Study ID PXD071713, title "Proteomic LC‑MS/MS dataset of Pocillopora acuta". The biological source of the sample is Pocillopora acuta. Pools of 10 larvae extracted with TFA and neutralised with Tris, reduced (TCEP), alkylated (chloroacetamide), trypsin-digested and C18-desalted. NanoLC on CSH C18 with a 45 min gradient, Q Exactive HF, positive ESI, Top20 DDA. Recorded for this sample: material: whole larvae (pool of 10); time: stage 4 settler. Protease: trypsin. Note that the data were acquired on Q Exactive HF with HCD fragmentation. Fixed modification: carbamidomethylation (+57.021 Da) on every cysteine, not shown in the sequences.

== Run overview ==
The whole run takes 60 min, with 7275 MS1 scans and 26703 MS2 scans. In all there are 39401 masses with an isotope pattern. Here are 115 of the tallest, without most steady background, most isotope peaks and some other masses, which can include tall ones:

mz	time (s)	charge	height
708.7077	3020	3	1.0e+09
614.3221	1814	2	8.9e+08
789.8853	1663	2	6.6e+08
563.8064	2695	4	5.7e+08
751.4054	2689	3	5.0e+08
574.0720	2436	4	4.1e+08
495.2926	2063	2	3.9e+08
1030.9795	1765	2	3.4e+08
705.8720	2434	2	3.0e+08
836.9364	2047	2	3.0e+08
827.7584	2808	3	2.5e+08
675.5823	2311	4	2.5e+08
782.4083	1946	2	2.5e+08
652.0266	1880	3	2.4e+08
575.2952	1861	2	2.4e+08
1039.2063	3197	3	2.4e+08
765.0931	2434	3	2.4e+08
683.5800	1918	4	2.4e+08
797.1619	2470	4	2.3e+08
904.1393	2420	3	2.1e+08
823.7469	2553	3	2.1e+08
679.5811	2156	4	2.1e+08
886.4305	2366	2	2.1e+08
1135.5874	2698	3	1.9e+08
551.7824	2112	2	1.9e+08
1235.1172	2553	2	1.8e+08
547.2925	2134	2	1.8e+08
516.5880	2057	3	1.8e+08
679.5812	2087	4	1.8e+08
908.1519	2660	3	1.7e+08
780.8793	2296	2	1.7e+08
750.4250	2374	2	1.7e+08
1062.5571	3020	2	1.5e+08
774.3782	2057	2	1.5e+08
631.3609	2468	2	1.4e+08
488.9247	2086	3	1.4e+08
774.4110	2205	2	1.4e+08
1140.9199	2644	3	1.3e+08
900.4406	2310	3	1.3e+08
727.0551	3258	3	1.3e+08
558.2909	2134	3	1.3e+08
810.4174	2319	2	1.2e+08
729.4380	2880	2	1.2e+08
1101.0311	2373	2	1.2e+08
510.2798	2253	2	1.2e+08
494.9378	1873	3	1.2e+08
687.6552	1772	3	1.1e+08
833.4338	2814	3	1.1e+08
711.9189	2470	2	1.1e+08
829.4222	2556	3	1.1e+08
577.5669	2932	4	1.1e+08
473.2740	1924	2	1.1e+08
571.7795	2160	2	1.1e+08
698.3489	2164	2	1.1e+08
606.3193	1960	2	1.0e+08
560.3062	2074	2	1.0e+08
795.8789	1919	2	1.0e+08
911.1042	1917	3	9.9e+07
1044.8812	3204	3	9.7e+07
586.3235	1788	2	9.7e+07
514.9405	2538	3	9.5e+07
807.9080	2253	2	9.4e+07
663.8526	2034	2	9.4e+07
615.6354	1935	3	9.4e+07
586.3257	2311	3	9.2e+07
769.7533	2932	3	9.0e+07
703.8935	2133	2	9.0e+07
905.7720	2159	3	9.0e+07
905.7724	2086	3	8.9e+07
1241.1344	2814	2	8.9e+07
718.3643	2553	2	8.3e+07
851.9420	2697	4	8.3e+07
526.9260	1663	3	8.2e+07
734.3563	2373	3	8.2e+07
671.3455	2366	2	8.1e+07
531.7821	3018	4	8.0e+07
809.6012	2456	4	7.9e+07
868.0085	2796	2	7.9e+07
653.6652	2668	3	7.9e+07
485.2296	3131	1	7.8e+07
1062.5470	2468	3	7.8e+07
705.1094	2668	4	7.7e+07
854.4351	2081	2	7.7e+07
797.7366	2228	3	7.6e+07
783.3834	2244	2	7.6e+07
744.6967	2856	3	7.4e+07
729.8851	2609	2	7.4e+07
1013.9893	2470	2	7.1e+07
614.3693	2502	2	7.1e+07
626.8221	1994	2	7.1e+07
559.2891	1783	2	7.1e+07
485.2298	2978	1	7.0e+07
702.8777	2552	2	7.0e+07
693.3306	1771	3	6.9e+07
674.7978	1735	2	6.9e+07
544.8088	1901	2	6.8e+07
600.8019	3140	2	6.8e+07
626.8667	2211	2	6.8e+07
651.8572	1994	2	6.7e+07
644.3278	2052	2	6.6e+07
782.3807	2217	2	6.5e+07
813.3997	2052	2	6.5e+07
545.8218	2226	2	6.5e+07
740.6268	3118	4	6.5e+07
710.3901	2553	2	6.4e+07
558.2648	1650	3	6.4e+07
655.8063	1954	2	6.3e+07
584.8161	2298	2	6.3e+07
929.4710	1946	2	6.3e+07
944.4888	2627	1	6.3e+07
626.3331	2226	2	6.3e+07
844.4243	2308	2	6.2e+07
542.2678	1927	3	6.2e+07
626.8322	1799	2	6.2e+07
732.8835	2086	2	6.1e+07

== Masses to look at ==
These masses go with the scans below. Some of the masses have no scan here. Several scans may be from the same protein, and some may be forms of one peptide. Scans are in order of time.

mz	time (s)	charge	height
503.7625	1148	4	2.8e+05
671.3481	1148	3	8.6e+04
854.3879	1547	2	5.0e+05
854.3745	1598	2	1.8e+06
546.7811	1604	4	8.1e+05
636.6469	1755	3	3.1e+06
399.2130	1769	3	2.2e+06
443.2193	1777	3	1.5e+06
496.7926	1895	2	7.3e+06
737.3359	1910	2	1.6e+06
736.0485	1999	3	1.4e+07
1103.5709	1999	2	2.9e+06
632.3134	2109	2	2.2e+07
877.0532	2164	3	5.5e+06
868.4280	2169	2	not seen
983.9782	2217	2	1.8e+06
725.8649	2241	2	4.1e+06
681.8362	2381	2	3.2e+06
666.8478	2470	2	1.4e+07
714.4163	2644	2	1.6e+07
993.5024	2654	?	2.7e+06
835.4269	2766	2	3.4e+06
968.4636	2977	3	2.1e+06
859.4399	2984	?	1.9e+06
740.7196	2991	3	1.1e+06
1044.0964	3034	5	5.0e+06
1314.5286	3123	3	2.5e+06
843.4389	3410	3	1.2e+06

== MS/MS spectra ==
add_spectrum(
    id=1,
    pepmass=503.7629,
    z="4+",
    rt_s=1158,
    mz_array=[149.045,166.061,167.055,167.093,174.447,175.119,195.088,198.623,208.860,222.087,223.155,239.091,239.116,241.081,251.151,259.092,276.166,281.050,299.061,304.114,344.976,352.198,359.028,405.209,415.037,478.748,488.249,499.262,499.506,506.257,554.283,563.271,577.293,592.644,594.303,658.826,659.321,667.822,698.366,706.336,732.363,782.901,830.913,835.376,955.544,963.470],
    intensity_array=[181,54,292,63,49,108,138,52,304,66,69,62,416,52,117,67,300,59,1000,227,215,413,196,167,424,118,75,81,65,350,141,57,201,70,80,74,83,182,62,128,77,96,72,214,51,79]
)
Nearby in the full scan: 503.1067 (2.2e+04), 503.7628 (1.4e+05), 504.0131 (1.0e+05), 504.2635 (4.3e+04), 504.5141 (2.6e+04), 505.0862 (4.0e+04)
Peptide call: THLPTKEEIKEEATETR
Chance of being right: 99%
Assigned peaks: 175.119 y(1); 223.155 internal HL-CO; 239.116 b(2); 241.081 internal EE-H2O; 251.151 internal HL; 259.092 internal EE; 276.166 y(2); 352.198 b(3); 405.209 y(3); 488.249 y(12)^3; 499.262 precursor-H2O^4; 499.506 precursor-NH3^4; 506.257 y(4); 554.283 y(14)^3; 577.293 y(5); 594.303 y(10)-H2O^2; 658.826 y(11)-H2O^2; 667.822 y(11)^2; 698.366 internal PTKEEI; 706.336 y(6); 830.913 y(14)^2; 835.376 y(7); 963.470 y(8)

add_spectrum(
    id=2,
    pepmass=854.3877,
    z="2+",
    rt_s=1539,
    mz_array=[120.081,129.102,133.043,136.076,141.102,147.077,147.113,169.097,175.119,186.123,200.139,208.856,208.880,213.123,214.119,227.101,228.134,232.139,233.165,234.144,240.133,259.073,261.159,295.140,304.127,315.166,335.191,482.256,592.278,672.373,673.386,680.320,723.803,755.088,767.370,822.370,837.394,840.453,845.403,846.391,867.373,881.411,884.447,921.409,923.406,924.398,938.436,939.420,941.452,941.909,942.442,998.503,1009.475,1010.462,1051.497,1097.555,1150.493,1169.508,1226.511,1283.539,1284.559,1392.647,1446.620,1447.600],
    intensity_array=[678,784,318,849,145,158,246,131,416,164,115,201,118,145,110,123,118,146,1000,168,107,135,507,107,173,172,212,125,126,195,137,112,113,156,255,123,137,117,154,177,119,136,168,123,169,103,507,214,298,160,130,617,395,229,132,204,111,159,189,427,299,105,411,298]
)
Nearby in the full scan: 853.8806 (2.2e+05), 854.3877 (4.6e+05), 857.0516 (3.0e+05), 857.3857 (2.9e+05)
Peptide call: FIYGGCAGNGNNFTSK picked at isotope +1
Chance of being right: 99%
Assigned peaks: 120.081 imm F; 129.102 y(1)-H2O; 133.043 imm C(cam); 136.076 imm Y; 147.113 y(1); 233.165 a(2); 234.144 y(2); 261.159 b(2); 335.191 y(3); 482.256 y(4); 723.803 y(14)^2; 767.370 y(7); 881.411 y(8); 921.409 y(9)-NH3; 938.436 y(9); 1009.475 y(10); 1169.508 y(11); 1226.511 y(12); 1283.539 y(13); 1446.620 y(14)

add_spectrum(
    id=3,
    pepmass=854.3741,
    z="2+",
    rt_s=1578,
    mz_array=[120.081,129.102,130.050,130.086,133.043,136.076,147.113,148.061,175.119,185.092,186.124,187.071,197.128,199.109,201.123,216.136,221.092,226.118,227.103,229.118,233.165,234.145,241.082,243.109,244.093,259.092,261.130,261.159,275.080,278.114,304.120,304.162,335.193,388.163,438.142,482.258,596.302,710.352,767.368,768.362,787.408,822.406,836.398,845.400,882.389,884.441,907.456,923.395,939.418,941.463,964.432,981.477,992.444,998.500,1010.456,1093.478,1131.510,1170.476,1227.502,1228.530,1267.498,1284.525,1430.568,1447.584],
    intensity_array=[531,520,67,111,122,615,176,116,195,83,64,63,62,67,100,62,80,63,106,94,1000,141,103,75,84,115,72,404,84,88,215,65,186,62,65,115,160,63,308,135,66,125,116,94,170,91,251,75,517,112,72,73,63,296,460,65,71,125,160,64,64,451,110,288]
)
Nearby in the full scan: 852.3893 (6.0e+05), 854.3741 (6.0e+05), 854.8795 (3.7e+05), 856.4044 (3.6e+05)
Peptide call: FIYGGCAGN(deam)GNNFTSK
Chance of being right: 95%
Assigned peaks: 120.081 imm F; 129.102 y(1)-H2O; 130.086 y(1)-NH3; 133.043 imm C(cam); 136.076 imm Y; 147.113 y(1); 216.136 y(2)-H2O; 221.092 internal YG; 233.165 a(2); 234.145 y(2); 244.093 internal AGN(deam); 261.159 b(2); 275.080 internal GGC; 278.114 internal YGG; 335.193 y(3); 438.142 internal YGGC; 482.258 y(4); 596.302 y(5); 710.352 y(6); 767.368 y(7); 882.389 y(8); 939.418 y(9); 992.444 y(10)-H2O; 1010.456 y(10); 1170.476 y(11); 1227.502 y(12); 1267.498 y(13)-NH3; 1284.525 y(13); 1430.568 y(14)-NH3; 1447.584 y(14)

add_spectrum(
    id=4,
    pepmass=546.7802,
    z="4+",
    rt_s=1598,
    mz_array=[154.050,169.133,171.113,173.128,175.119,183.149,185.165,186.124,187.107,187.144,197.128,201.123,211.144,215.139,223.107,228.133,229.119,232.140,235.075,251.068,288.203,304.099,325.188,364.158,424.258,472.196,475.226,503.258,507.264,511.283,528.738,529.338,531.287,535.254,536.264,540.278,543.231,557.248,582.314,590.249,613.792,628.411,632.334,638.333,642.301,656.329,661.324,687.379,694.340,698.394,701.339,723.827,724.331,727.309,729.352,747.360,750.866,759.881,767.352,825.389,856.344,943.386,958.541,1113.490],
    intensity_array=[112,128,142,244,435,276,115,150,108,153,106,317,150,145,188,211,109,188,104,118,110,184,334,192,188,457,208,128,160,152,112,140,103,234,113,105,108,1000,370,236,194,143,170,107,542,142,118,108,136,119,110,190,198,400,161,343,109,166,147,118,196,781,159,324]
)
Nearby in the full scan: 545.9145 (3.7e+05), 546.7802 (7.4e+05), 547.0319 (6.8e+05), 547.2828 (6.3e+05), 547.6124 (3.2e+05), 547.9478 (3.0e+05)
Peptide call: VKPINVSYGIGISEHDNEGR
Chance of being right: 99%
Assigned peaks: 171.113 internal GI; 173.128 internal IS-CO; 175.119 y(1); 187.107 internal VS; 201.123 internal IS; 211.144 b(2)-NH3; 228.133 internal IN; 232.140 y(2); 325.188 internal PIN; 364.158 y(6)^2; 424.258 internal PINV; 472.196 y(8)^2; 475.226 y(4); 511.283 internal PINVS; 528.738 y(9)^2; 557.248 y(10)^2; 590.249 y(5); 613.792 y(11)^2; 642.301 y(12)^2; 723.827 y(13)^2; 724.331 y(13)^2+i; 727.309 y(6); 767.352 y(14)^2; 856.344 y(7); 943.386 y(8); 958.541 b(9); 1113.490 y(10)

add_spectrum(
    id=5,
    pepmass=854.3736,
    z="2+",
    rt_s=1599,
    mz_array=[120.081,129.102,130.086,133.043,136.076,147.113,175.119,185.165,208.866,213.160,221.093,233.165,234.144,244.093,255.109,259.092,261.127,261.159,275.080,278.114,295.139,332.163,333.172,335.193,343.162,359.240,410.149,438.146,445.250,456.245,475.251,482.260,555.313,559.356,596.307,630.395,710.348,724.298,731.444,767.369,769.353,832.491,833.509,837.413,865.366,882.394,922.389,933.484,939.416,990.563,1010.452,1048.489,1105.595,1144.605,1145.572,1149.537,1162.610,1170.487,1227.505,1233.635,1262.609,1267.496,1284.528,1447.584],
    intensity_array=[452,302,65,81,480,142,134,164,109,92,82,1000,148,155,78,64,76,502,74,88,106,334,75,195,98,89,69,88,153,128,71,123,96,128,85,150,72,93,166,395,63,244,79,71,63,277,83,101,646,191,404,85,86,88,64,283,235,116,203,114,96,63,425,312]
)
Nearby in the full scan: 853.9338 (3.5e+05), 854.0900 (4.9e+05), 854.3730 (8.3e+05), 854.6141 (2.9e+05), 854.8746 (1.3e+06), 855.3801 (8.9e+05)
Same precursor as scan 3 and at about the same time. Recurring here: that scan's y(7), y(8), y(9), y(10), y(11), y(12), y(13) and y(14).
Peptide call: FIYGGCAGN(deam)GNNFTSK
Chance of being right: 99%
Assigned peaks: 120.081 imm F; 129.102 y(1)-H2O; 130.086 y(1)-NH3; 133.043 imm C(cam); 136.076 imm Y; 147.113 y(1); 221.093 internal YG; 233.165 a(2); 234.144 y(2); 244.093 internal AGN(deam); 261.159 b(2); 275.080 internal GGC; 278.114 internal YGG; 335.193 y(3); 438.146 internal YGGC; 482.260 y(4); 596.307 y(5); 710.348 y(6); 724.298 y(14)^2; 767.369 y(7); 865.366 y(8)-NH3; 882.394 y(8); 922.389 y(9)-NH3; 939.416 y(9); 1010.452 y(10); 1170.487 y(11); 1227.505 y(12); 1267.496 y(13)-NH3; 1284.528 y(13); 1447.584 y(14)

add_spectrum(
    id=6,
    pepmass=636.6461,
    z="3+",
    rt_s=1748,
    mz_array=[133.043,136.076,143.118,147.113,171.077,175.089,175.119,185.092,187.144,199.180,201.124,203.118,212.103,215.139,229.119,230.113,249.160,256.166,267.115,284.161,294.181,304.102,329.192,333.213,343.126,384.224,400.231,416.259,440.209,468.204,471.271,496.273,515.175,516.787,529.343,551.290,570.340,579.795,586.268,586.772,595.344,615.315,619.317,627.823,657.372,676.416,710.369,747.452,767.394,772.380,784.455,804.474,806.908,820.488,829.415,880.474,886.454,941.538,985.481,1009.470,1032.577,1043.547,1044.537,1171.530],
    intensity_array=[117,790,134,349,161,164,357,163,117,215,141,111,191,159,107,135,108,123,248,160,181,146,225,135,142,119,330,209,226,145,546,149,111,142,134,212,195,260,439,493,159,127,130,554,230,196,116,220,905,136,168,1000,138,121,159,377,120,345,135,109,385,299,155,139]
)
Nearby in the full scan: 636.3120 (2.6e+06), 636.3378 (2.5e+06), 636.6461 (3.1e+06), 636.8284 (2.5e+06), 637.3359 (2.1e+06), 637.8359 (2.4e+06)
Peptide call: M(ox)FDSSKYPDGKDLLFK picked at isotope +1
Chance of being right: 50%
Assigned peaks: 136.076 imm Y; 147.113 y(1); 267.115 a(2); 294.181 y(2); 516.787 y(9)^2; 806.908 y(14)^2; 820.488 y(7); 1032.577 y(9)

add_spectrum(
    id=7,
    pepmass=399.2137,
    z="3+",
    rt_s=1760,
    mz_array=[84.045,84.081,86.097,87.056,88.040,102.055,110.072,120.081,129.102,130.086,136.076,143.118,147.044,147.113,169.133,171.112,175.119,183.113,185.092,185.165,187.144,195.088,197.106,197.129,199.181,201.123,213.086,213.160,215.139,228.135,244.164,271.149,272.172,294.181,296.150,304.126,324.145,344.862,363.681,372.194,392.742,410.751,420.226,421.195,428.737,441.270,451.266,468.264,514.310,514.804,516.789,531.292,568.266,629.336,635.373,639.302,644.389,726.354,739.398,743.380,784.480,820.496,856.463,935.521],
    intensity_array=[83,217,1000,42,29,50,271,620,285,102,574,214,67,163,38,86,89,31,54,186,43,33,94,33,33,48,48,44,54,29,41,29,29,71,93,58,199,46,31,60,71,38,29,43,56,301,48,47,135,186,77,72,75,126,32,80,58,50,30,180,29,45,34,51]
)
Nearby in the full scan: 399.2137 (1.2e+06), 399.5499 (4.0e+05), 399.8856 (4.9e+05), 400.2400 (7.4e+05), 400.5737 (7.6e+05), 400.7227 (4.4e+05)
Peptide call: YPDGKDLLFK
Chance of being right: 90%
Assigned peaks: 84.081 imm K-NH3; 86.097 imm L/I; 88.040 imm D; 120.081 imm F; 129.102 y(1)-H2O; 130.086 y(1)-NH3; 136.076 imm Y; 147.113 y(1); 294.181 y(2); 344.862 y(9)^3; 410.751 y(7)^2; 468.264 y(8)^2; 516.789 y(9)^2; 635.373 y(5); 820.496 y(7); 935.521 y(8)

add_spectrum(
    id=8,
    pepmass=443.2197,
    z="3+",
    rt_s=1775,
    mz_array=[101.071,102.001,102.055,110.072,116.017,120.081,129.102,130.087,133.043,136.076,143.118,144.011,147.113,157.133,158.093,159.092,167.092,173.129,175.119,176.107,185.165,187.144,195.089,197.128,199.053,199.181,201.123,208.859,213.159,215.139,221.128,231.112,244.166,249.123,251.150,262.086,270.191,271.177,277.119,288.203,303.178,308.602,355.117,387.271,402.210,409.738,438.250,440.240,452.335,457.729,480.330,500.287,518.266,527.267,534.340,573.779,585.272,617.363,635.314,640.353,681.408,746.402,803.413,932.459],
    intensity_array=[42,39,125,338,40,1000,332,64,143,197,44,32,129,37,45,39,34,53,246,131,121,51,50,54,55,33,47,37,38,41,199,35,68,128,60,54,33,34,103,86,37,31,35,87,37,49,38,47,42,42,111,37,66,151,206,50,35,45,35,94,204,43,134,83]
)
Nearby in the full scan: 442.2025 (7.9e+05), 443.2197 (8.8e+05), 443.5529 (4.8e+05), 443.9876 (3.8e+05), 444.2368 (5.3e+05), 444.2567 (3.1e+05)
Peptide call: FTFEYLSHQR
Chance of being right: 99%
Assigned peaks: 101.071 imm Q; 102.055 imm E; 110.072 imm H; 120.081 imm F; 136.076 imm Y; 158.093 y(1)-NH3; 173.129 internal LS-CO; 175.119 y(1); 201.123 internal LS; 221.128 a(2); 231.112 b(2)-H2O; 249.123 b(2); 277.119 internal FE; 303.178 y(2); 402.210 y(6)^2; 440.240 y(3); 457.729 y(7)-H2O^2; 527.267 y(4); 640.353 y(5); 803.413 y(6); 932.459 y(7)

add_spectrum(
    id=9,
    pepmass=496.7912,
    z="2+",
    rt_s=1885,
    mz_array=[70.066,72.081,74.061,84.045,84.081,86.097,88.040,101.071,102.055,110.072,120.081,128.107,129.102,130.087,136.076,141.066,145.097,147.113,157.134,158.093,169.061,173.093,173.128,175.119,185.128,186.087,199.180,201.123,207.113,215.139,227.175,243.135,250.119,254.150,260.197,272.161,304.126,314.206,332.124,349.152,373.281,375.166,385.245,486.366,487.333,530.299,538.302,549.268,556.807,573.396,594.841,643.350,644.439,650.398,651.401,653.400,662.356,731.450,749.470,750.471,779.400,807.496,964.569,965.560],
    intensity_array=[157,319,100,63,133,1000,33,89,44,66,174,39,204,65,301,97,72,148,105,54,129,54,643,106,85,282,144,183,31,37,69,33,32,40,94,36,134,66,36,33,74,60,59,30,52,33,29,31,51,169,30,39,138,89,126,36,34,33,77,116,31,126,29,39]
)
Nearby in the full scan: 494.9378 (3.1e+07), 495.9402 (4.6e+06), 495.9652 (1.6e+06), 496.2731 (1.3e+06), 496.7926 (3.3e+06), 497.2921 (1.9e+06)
Peptide call: ANYASILIK
Chance of being right: 65%
Next best: ANYASILLK (prob. 35%)
Assigned peaks, taking the likeliest candidate: 84.081 imm K-NH3; 86.097 imm L/I; 129.102 y(1)-H2O; 130.087 y(1)-NH3; 136.076 imm Y; 147.113 y(1); 158.093 a(2); 169.061 b(2)-NH3; 186.087 b(2); 254.150 internal ASI-H2O; 260.197 y(2); 272.161 internal ASI; 314.206 y(6)-NH3^2; 332.124 b(3)-NH3; 349.152 b(3); 373.281 y(3); 385.245 internal ASIL; 486.366 y(4); 573.396 y(5); 644.439 y(6); 807.496 y(7)

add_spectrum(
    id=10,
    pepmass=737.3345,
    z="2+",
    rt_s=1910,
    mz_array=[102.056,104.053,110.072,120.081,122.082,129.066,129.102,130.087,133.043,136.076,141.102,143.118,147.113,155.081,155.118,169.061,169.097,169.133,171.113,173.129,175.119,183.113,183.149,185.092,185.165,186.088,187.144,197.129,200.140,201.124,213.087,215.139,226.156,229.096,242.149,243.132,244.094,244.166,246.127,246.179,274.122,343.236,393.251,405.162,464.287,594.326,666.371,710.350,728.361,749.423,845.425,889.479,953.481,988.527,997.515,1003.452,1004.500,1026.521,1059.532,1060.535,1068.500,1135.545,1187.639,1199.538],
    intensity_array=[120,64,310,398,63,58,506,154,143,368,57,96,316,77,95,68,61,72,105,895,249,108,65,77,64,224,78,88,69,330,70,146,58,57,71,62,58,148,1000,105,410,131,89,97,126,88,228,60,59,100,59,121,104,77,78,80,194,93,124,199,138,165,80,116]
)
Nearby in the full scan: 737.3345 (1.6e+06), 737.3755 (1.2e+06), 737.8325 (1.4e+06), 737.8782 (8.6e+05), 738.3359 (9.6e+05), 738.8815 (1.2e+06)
Peptide call: CLMDGM(ox)GEVAFVK picked at isotope +1
Chance of being right: 99%
Assigned peaks: 102.056 imm E; 104.053 imm M; 120.081 imm F; 129.102 y(1)-H2O; 130.087 y(1)-NH3; 133.043 a(1); 147.113 y(1); 246.127 a(2); 246.179 y(2); 274.122 b(2); 393.251 y(3); 405.162 b(3); 464.287 y(4); 749.423 y(7); 889.479 y(9)-CH4SO; 953.481 y(9); 1004.500 y(10)-CH4SO; 1068.500 y(10); 1135.545 y(11)-CH4SO; 1199.538 y(11)

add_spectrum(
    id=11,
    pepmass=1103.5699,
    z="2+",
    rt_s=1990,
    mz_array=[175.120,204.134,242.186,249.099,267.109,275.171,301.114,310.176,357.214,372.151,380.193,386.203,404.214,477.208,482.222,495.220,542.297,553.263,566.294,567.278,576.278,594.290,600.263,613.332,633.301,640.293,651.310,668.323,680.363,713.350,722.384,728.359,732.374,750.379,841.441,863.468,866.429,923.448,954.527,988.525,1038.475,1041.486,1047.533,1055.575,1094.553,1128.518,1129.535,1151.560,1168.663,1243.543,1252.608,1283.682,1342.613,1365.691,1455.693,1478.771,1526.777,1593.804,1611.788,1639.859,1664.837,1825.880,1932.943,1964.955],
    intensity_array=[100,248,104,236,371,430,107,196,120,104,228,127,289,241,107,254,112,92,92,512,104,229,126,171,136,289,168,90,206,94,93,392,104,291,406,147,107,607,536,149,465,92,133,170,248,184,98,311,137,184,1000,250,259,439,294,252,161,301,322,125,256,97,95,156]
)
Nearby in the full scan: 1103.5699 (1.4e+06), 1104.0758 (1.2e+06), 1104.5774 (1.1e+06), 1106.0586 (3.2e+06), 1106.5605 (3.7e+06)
Peptide call: IKDGQADLITLDGGEIYEAGK
Chance of being right: 99%
Assigned peaks: 204.134 y(2); 242.186 b(2); 275.171 y(3); 301.114 internal DGQ; 357.214 b(3); 372.151 internal DGQA; 386.203 y(4)-H2O; 404.214 y(4); 542.297 b(5); 567.278 y(5); 576.278 y(11)^2; 613.332 b(6); 680.363 y(6); 728.359 b(7); 841.441 b(8); 866.429 y(8); 923.448 y(9); 954.527 b(9); 1038.475 y(10); 1055.575 b(10); 1094.553 precursor-H2O^2; 1151.560 y(11); 1168.663 b(11); 1252.608 y(12); 1283.682 b(12); 1365.691 y(13); 1478.771 y(14); 1526.777 b(15); 1593.804 y(15); 1639.859 b(16); 1664.837 y(16); 1964.955 y(19)

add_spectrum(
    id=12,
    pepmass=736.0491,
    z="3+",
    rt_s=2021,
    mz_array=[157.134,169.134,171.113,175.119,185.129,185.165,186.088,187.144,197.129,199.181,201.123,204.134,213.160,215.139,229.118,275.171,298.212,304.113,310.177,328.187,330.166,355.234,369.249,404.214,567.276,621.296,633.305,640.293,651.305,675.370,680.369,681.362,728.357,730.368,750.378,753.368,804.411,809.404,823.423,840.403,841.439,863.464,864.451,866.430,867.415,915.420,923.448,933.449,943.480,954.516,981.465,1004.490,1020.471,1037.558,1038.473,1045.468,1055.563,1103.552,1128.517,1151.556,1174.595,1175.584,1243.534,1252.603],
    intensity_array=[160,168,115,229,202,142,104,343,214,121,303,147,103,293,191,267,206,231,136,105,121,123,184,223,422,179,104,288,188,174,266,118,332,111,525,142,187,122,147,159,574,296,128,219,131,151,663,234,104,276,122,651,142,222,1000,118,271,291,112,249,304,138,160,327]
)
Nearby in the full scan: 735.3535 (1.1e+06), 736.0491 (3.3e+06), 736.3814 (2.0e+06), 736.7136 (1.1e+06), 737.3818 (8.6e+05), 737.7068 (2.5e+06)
Same neutral mass as scan 11, at another charge. Shared peaks include scan 11's y(3), y(4), y(5), y(8), y(9), y(10), y(11) and y(12).
Peptide call: IKDGQADLITLDGGEIYEAGK
Chance of being right: 99%
Assigned peaks: 186.088 internal GQ; 187.144 internal IT-CO; 197.129 internal IT-H2O; 201.123 internal DL-CO; 204.134 y(2); 215.139 internal IT; 229.118 internal DL; 275.171 y(3); 330.166 internal TLD; 404.214 y(4); 567.276 y(5); 728.357 b(7); 730.368 precursor-NH3^3; 809.404 y(7); 823.423 b(8)-H2O; 841.439 b(8); 866.430 y(8); 923.448 y(9); 954.516 b(9); 1020.471 y(10)-H2O; 1037.558 b(10)-H2O; 1038.473 y(10); 1055.563 b(10); 1151.556 y(11); 1252.603 y(12)

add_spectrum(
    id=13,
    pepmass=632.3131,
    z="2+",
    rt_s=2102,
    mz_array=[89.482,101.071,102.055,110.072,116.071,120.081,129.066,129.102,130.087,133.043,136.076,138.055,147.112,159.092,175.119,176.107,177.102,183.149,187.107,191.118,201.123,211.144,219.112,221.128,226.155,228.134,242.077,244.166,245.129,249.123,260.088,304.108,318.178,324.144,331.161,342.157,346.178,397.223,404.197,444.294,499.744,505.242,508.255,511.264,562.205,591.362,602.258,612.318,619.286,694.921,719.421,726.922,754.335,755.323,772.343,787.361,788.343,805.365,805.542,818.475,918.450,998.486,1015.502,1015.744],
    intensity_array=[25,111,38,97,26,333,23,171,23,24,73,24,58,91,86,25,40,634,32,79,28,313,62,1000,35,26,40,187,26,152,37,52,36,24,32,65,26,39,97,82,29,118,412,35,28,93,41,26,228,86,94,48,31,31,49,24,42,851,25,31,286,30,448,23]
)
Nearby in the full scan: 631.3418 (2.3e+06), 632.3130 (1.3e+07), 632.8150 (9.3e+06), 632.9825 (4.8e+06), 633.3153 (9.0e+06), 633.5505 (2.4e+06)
Peptide call: TFPLWNTCPK
Chance of being right: 99%
Assigned peaks: 120.081 imm F; 129.102 y(1)-H2O; 130.087 y(1)-NH3; 133.043 imm C(cam); 147.112 y(1); 159.092 imm W; 183.149 internal PL-CO; 211.144 internal PL; 221.128 a(2); 226.155 y(2)-H2O; 244.166 y(2); 245.129 internal FP; 249.123 b(2); 318.178 a(3); 346.178 b(3); 397.223 internal PLW; 404.197 y(3); 499.744 y(8)-NH3^2; 505.242 y(4); 508.255 y(8)^2; 511.264 internal PLWN; 562.205 internal WNTC; 602.258 y(5)-NH3; 612.318 internal PLWNT; 619.286 y(5); 772.343 internal PLWNTC; 787.361 y(6)-H2O; 788.343 y(6)-NH3; 805.365 y(6); 918.450 y(7); 1015.502 y(8)

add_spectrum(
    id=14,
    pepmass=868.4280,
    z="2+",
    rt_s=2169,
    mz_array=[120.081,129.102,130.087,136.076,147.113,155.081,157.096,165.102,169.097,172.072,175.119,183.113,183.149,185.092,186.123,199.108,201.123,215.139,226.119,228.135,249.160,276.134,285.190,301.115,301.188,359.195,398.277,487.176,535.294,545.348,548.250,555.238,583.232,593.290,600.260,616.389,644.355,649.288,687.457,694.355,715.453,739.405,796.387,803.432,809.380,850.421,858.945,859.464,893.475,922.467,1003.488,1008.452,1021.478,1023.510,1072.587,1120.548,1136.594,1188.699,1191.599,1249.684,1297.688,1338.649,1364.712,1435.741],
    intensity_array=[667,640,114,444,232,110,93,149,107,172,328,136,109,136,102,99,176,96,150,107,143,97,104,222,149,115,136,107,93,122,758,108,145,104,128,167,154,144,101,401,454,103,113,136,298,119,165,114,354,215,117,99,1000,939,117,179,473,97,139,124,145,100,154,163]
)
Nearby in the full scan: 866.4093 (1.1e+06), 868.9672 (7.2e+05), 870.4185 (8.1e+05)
Peptide call: NGEADLITLDGGEIYR
Chance of being right: 99%
Assigned peaks: 136.076 imm Y; 172.072 b(2); 175.119 y(1); 301.115 b(3); 487.176 b(5); 583.232 b(6)-NH3; 600.260 b(6); 694.355 y(6); 796.387 b(8)-H2O; 809.380 y(7); 922.467 y(8); 1023.510 y(9); 1136.594 y(10); 1249.684 y(11); 1364.712 y(12); 1435.741 y(13)

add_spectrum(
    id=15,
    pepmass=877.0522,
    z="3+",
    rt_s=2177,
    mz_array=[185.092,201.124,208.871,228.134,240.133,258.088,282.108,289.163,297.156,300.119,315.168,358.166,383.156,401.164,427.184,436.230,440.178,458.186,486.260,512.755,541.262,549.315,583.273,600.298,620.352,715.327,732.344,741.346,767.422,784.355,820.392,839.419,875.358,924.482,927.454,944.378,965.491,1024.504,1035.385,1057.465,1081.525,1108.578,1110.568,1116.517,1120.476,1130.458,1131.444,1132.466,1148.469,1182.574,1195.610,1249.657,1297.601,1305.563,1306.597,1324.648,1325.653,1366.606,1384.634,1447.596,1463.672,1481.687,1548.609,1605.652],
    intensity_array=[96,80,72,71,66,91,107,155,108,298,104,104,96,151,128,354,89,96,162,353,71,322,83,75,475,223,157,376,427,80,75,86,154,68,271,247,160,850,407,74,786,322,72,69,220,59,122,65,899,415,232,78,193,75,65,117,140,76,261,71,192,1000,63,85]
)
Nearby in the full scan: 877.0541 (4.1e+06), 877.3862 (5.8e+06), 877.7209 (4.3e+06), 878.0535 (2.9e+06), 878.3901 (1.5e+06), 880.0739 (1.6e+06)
Peptide call: KEEVNDCCLPSDTGPCFALFNR
Chance of being right: 99%
Assigned peaks: 185.092 b(3)-H2O^2; 240.133 b(2)-H2O; 282.108 internal PSD-H2O; 289.163 y(2); 300.119 internal PSD; 358.166 b(6)^2; 401.164 internal PSDT; 436.230 y(3); 458.186 internal EVND; 486.260 b(4); 512.755 y(8)^2; 541.262 y(9)^2; 549.315 y(4); 583.273 b(5)-NH3; 600.298 b(5); 620.352 y(5); 715.327 b(6); 732.344 y(13)-H2O^2; 741.346 y(13)^2; 767.422 y(6); 875.358 b(7); 927.454 y(7); 1024.504 y(8); 1035.385 b(8); 1081.525 y(9); 1120.476 a(9); 1130.458 b(9)-H2O; 1131.444 b(9)-NH3; 1148.469 b(9); 1182.574 y(10); 1297.601 y(11); 1384.634 y(12); 1447.596 b(12); 1463.672 y(13)-H2O; 1481.687 y(13); 1605.652 b(14)
Probable second peptide in the scan: INSLESPSPVYSFVGR, charge 2, m/z 876.45; its peaks: 228.134 b(2); 315.168 b(3); 1108.578 y(10); 1195.610 y(11); 1324.648 y(12)

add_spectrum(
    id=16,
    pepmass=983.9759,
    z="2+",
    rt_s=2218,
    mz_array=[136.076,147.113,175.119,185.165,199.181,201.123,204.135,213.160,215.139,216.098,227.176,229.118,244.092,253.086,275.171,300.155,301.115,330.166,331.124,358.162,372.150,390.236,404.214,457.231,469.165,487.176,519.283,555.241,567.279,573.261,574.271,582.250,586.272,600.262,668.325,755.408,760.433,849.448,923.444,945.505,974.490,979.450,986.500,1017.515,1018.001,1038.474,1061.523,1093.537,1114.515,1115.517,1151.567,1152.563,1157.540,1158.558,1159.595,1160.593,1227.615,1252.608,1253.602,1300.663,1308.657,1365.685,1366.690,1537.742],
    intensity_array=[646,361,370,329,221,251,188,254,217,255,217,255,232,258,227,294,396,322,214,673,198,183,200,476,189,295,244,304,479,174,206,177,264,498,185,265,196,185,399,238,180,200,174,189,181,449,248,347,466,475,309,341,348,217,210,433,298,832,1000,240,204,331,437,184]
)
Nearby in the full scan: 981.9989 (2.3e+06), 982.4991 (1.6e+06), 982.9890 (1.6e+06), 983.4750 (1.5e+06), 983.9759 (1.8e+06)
Peptide call: DGQADLITLDGGEIYEAGK picked at isotope +2
Chance of being right: 99%
Assigned peaks: 136.076 imm Y; 147.113 y(1); 204.135 y(2); 244.092 internal GGE; 275.171 y(3); 300.155 internal ADL; 301.115 b(3); 330.166 internal TLD; 372.150 b(4); 404.214 y(4); 469.165 b(5)-H2O; 487.176 b(5); 567.279 y(5); 582.250 b(6)-H2O; 600.262 b(6); 923.444 y(9); 1038.474 y(10); 1151.567 y(11); 1152.563 y(11)+i; 1252.608 y(12); 1253.602 y(12)+i; 1365.685 y(13); 1366.690 y(13)+i

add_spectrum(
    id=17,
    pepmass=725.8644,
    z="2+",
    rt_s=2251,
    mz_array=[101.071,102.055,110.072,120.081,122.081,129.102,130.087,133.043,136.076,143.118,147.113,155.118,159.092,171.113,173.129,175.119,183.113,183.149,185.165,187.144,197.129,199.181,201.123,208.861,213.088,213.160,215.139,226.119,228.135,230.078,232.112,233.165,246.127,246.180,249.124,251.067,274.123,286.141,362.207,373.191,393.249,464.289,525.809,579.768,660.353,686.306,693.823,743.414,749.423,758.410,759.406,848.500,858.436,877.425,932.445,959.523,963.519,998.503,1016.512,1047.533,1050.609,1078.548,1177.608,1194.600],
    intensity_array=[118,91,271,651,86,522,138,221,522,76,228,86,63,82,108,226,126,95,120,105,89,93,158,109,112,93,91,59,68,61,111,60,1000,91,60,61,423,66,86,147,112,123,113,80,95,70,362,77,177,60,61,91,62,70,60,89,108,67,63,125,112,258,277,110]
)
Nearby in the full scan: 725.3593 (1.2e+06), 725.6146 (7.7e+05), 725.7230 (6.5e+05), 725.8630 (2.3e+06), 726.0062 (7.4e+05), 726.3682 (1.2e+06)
Peptide call: CLVDDVGEVAFVK
Chance of being right: 99%
Assigned peaks: 102.055 imm E; 120.081 imm F; 129.102 y(1)-H2O; 130.087 y(1)-NH3; 133.043 a(1); 143.118 internal VA-CO; 147.113 y(1); 171.113 internal VA; 185.165 internal LV-CO; 213.160 internal LV; 246.127 a(2); 246.180 y(2); 274.123 b(2); 286.141 internal VGE; 373.191 b(3); 393.249 y(3); 464.289 y(4); 749.423 y(7); 848.500 y(8); 963.519 y(9); 1078.548 y(10); 1177.608 y(11)

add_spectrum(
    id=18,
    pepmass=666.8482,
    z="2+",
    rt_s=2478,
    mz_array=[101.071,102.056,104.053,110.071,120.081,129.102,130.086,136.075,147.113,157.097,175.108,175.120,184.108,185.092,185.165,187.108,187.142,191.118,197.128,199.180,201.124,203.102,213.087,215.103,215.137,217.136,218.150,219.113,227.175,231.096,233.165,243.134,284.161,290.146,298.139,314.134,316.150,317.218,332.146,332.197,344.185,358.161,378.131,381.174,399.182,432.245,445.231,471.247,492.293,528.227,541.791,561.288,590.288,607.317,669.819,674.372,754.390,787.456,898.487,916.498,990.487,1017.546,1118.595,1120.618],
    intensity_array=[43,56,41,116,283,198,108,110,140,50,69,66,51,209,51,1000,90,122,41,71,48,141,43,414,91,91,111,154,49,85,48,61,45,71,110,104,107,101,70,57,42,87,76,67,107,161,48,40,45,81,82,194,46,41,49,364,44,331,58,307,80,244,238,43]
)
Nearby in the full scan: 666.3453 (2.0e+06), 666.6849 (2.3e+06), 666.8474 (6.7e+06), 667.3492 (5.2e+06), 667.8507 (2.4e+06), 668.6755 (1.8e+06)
Peptide call: DVTTEILEDVAK
Chance of being right: 99%
Assigned peaks: 102.056 imm E; 129.102 y(1)-H2O; 130.086 y(1)-NH3; 147.113 y(1); 175.108 internal TT-CO; 185.092 internal TT-H2O; 187.108 a(2); 199.180 internal IL-CO; 201.124 y(2)-NH3; 203.102 internal TT; 213.087 internal TE-H2O; 215.103 b(2); 215.137 internal EI-CO; 218.150 y(2); 227.175 internal IL; 231.096 internal TE; 243.134 internal EI; 298.139 b(3)-H2O; 314.134 internal TTE-H2O; 316.150 b(3); 317.218 y(3); 332.146 internal TTE; 358.161 internal LED; 432.245 y(4); 445.231 internal TTEI; 471.247 internal ILED; 528.227 b(5)-H2O; 561.288 y(5); 674.372 y(6); 787.456 y(7); 898.487 y(8)-H2O; 916.498 y(8); 1017.546 y(9); 1118.595 y(10)

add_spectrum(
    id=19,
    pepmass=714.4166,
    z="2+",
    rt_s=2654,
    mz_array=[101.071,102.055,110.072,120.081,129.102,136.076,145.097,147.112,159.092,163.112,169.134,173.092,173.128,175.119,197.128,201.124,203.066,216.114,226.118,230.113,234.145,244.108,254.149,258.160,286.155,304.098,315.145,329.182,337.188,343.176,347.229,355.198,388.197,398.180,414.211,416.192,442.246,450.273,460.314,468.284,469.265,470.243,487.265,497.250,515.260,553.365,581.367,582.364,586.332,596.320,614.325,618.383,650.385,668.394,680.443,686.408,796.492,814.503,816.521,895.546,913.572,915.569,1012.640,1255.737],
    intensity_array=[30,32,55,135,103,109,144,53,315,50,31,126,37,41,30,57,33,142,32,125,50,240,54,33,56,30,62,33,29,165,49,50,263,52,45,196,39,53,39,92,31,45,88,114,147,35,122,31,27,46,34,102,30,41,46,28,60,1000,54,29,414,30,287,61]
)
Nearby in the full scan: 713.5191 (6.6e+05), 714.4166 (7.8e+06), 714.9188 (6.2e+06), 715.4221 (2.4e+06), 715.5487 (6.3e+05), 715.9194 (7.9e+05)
Peptide call: TAGWVVPVGTLLSK
Chance of being right: 99%
Assigned peaks: 129.102 y(1)-H2O; 145.097 a(2); 147.112 y(1); 159.092 imm W; 169.134 internal VP-CO; 173.092 b(2); 173.128 internal LS-CO; 197.128 internal VP; 201.124 internal LS; 216.114 internal GW-CO; 230.113 b(3); 234.145 y(2); 244.108 internal GW; 254.149 internal PVG; 258.160 internal WV-CO; 286.155 internal WV; 315.145 internal AGW; 343.176 internal GWV; 347.229 y(3); 355.198 internal PVGT; 388.197 a(4); 398.180 b(4)-H2O; 414.211 internal AGWV; 416.192 b(4); 442.246 internal GWVV; 460.314 y(4); 468.284 internal PVGTL; 487.265 a(5); 497.250 b(5)-H2O; 515.260 b(5); 581.367 internal PVGTLL; 586.332 a(6); 596.320 b(6)-H2O; 614.325 b(6); 618.383 y(6); 796.492 y(8)-H2O; 814.503 y(8); 913.572 y(9); 1012.640 y(10); 1255.737 y(12)

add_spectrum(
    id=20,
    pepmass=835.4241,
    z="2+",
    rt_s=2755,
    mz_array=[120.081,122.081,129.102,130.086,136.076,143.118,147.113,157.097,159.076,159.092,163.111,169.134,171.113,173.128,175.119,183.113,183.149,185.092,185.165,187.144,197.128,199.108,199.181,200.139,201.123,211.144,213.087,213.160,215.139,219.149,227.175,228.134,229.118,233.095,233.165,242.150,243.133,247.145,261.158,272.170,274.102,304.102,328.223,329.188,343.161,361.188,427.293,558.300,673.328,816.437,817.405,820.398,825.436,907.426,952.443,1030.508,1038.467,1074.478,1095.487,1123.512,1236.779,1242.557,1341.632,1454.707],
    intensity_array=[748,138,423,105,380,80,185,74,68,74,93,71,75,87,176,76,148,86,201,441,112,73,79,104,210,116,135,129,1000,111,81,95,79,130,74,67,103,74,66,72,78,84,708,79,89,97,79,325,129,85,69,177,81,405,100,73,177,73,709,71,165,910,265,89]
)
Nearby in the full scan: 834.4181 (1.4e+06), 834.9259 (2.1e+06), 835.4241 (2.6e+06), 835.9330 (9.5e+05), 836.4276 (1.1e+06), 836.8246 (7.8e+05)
Peptide call: TLLVFGMSFDTQGPR picked at isotope +1
Chance of being right: 99%
Assigned peaks: 120.081 imm F; 175.119 y(1); 185.165 internal LV-CO; 187.144 a(2); 197.128 b(2)-H2O; 199.181 internal LL-CO; 213.160 internal LV; 215.139 b(2); 219.149 internal VF-CO; 227.175 internal LL; 247.145 internal VF; 272.170 y(2); 328.223 b(3); 427.293 b(4); 558.300 y(5); 673.328 y(6); 820.398 y(7); 907.426 y(8); 1038.467 y(9); 1095.487 y(10); 1242.557 y(11); 1341.632 y(12); 1454.707 y(13)

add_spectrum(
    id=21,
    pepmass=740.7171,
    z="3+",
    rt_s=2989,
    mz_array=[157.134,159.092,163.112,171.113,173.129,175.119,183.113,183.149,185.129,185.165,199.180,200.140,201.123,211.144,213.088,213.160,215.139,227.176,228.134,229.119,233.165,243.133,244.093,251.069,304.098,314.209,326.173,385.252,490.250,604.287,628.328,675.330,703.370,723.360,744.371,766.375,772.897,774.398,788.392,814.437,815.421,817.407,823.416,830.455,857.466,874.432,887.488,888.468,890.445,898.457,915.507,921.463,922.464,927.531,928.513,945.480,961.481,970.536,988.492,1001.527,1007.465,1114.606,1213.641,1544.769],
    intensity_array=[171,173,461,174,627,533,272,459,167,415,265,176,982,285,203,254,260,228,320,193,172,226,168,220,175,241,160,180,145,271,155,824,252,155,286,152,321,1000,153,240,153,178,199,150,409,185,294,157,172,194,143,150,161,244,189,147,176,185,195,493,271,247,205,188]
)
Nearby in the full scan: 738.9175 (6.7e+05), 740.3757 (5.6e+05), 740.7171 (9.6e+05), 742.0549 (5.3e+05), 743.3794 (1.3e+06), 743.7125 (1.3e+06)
Peptide call: SLLAGGEYTDVLNIVANDVEK
Chance of being right: 99%
Assigned peaks: 173.129 a(2); 183.113 b(2)-H2O; 201.123 b(2); 244.093 internal GGE; 314.209 b(3); 490.250 y(4); 604.287 y(5); 628.328 b(7); 675.330 y(6); 774.398 y(7); 788.392 y(14)-NH3^2; 874.432 b(9)-H2O; 887.488 y(8); 1001.527 y(9); 1007.465 b(10); 1114.606 y(10)

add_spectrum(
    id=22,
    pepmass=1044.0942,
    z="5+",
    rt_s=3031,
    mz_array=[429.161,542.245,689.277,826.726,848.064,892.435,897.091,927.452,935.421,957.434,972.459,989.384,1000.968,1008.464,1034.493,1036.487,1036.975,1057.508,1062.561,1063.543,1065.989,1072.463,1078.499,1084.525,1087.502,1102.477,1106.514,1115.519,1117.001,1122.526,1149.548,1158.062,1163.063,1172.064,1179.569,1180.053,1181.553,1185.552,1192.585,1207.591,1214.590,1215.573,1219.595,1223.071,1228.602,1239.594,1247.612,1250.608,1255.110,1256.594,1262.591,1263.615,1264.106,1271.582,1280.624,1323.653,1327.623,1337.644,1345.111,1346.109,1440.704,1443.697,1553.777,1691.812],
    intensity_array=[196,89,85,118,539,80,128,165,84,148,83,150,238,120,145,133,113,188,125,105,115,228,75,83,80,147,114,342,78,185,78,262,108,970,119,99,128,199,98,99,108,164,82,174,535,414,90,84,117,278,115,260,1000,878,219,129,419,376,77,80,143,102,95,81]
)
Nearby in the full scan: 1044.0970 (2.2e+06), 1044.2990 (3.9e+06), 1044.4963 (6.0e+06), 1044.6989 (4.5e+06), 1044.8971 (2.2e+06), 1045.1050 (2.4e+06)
Peptide call: unknown

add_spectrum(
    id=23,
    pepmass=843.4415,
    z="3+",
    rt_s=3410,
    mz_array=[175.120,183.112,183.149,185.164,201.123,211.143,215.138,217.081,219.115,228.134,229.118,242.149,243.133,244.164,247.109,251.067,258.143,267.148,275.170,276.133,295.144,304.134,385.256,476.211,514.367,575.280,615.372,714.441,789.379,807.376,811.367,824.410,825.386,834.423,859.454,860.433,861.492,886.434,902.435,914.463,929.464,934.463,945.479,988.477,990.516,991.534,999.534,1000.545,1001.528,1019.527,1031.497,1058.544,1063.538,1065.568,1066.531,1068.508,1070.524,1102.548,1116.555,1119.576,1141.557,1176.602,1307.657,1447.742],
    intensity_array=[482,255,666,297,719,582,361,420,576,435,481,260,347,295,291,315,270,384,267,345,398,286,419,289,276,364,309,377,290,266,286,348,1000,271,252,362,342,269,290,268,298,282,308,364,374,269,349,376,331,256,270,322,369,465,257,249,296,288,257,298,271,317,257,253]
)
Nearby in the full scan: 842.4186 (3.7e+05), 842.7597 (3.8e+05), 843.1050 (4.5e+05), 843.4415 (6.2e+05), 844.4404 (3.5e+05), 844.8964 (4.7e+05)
Peptide call: unidentified

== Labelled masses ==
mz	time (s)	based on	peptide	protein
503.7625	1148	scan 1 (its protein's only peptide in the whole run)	THLPTKEEIKEEATETR	Thypedin (A0AAU9XYD0) (rests on one peptide)
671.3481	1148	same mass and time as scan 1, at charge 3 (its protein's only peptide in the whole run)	THLPTKEEIKEEATETR	Thypedin (A0AAU9XYD0) (rests on one peptide)
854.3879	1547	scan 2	FIYGGCAGNGNNFTSK picked at isotope +1	BPTI/Kunitz inhibitor domain-containing protein (A0A3M6T8S7)
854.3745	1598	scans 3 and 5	FIYGGCAGN(deam)GNNFTSK	BPTI/Kunitz inhibitor domain-containing protein (A0A3M6T8S7)
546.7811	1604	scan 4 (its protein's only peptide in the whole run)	VKPINVSYGIGISEHDNEGR	DNA repair nuclease/redox regulator APEX1 (A0A3M6UGN3) (rests on one peptide)
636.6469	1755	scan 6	M(ox)FDSSKYPDGKDLLFK picked at isotope +1 (uncertain)	a variant or close relative of Transferrin-like domain-containing protein (A0AAU9XZC4), if the peptide is right
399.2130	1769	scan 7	YPDGKDLLFK	a variant or close relative of Transferrin-like domain-containing protein (A0AAU9XZC4)
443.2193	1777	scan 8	FTFEYLSHQR	Uncharacterized protein (A0AAU9XKL4)
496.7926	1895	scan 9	ANYASILIK (I or L uncertain)	Transferrin-like domain-containing protein (A0AAU9XZC4)
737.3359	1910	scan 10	CLMDGM(ox)GEVAFVK picked at isotope +1	Transferrin-like domain-containing protein (A0AAU9XZC4)
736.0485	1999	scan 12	IKDGQADLITLDGGEIYEAGK	Transferrin-like domain-containing protein (A0AAU9XZC4)
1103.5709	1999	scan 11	IKDGQADLITLDGGEIYEAGK	Transferrin-like domain-containing protein (A0AAU9XZC4)
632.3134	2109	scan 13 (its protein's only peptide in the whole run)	TFPLWNTCPK	Uncharacterized protein (A0AAU9WPL0) (rests on one peptide)
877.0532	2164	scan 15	KEEVNDCCLPSDTGPCFALFNR	BPTI/Kunitz inhibitor domain-containing protein (A0A3M6T8S7)
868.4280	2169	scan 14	NGEADLITLDGGEIYR	Transferrin-like domain-containing protein (A0AAU9XZC4)
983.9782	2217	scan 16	DGQADLITLDGGEIYEAGK picked at isotope +2	Transferrin-like domain-containing protein (A0AAU9XZC4)
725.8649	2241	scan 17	CLVDDVGEVAFVK	a variant or close relative of Transferrin-like domain-containing protein (A0AAU9XZC4)
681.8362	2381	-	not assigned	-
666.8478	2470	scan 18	DVTTEILEDVAK	Tropomodulin (A0A3M6U697)
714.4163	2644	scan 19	TAGWVVPVGTLLSK	Transferrin-like domain-containing protein (A0AAU9XZC4)
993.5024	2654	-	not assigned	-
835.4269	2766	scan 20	TLLVFGMSFDTQGPR picked at isotope +1	Tropomodulin (A0A3M6U697)
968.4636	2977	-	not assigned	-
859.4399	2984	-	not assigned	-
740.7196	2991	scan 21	SLLAGGEYTDVLNIVANDVEK	Uncharacterized protein (A0AAU9XKL4)
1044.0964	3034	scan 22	not assigned	-
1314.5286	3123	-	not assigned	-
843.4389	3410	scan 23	not assigned	-

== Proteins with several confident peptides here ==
- Scans 2, 3, 5 and 15: 2 peptides of BPTI/Kunitz inhibitor domain-containing protein (pdam_00006607, A0A3M6T8S7, Pocillopora damicornis). These scans cover residues 75-96 and 109-124 of its 211 residues.
- Scans 7, 9, 10, 11, 12, 14, 16, 17 and 19: 8 peptides of Transferrin-like domain-containing protein (PMEA_00034045, A0AAU9XZC4, Pocillopora meandrina) or of its close relatives. Scan 6 may belong here too.
- Scans 8 and 21: 2 peptides of Uncharacterized protein (PMEA_00024790, A0AAU9XKL4, Pocillopora meandrina). These scans cover residues 129-149 and 407-416 of its 504 residues.
- Scans 18 and 20: 2 peptides of Tropomodulin (pdam_00003907, A0A3M6U697, Pocillopora damicornis). These scans cover residues 229-240 and 333-347 of its 398 residues.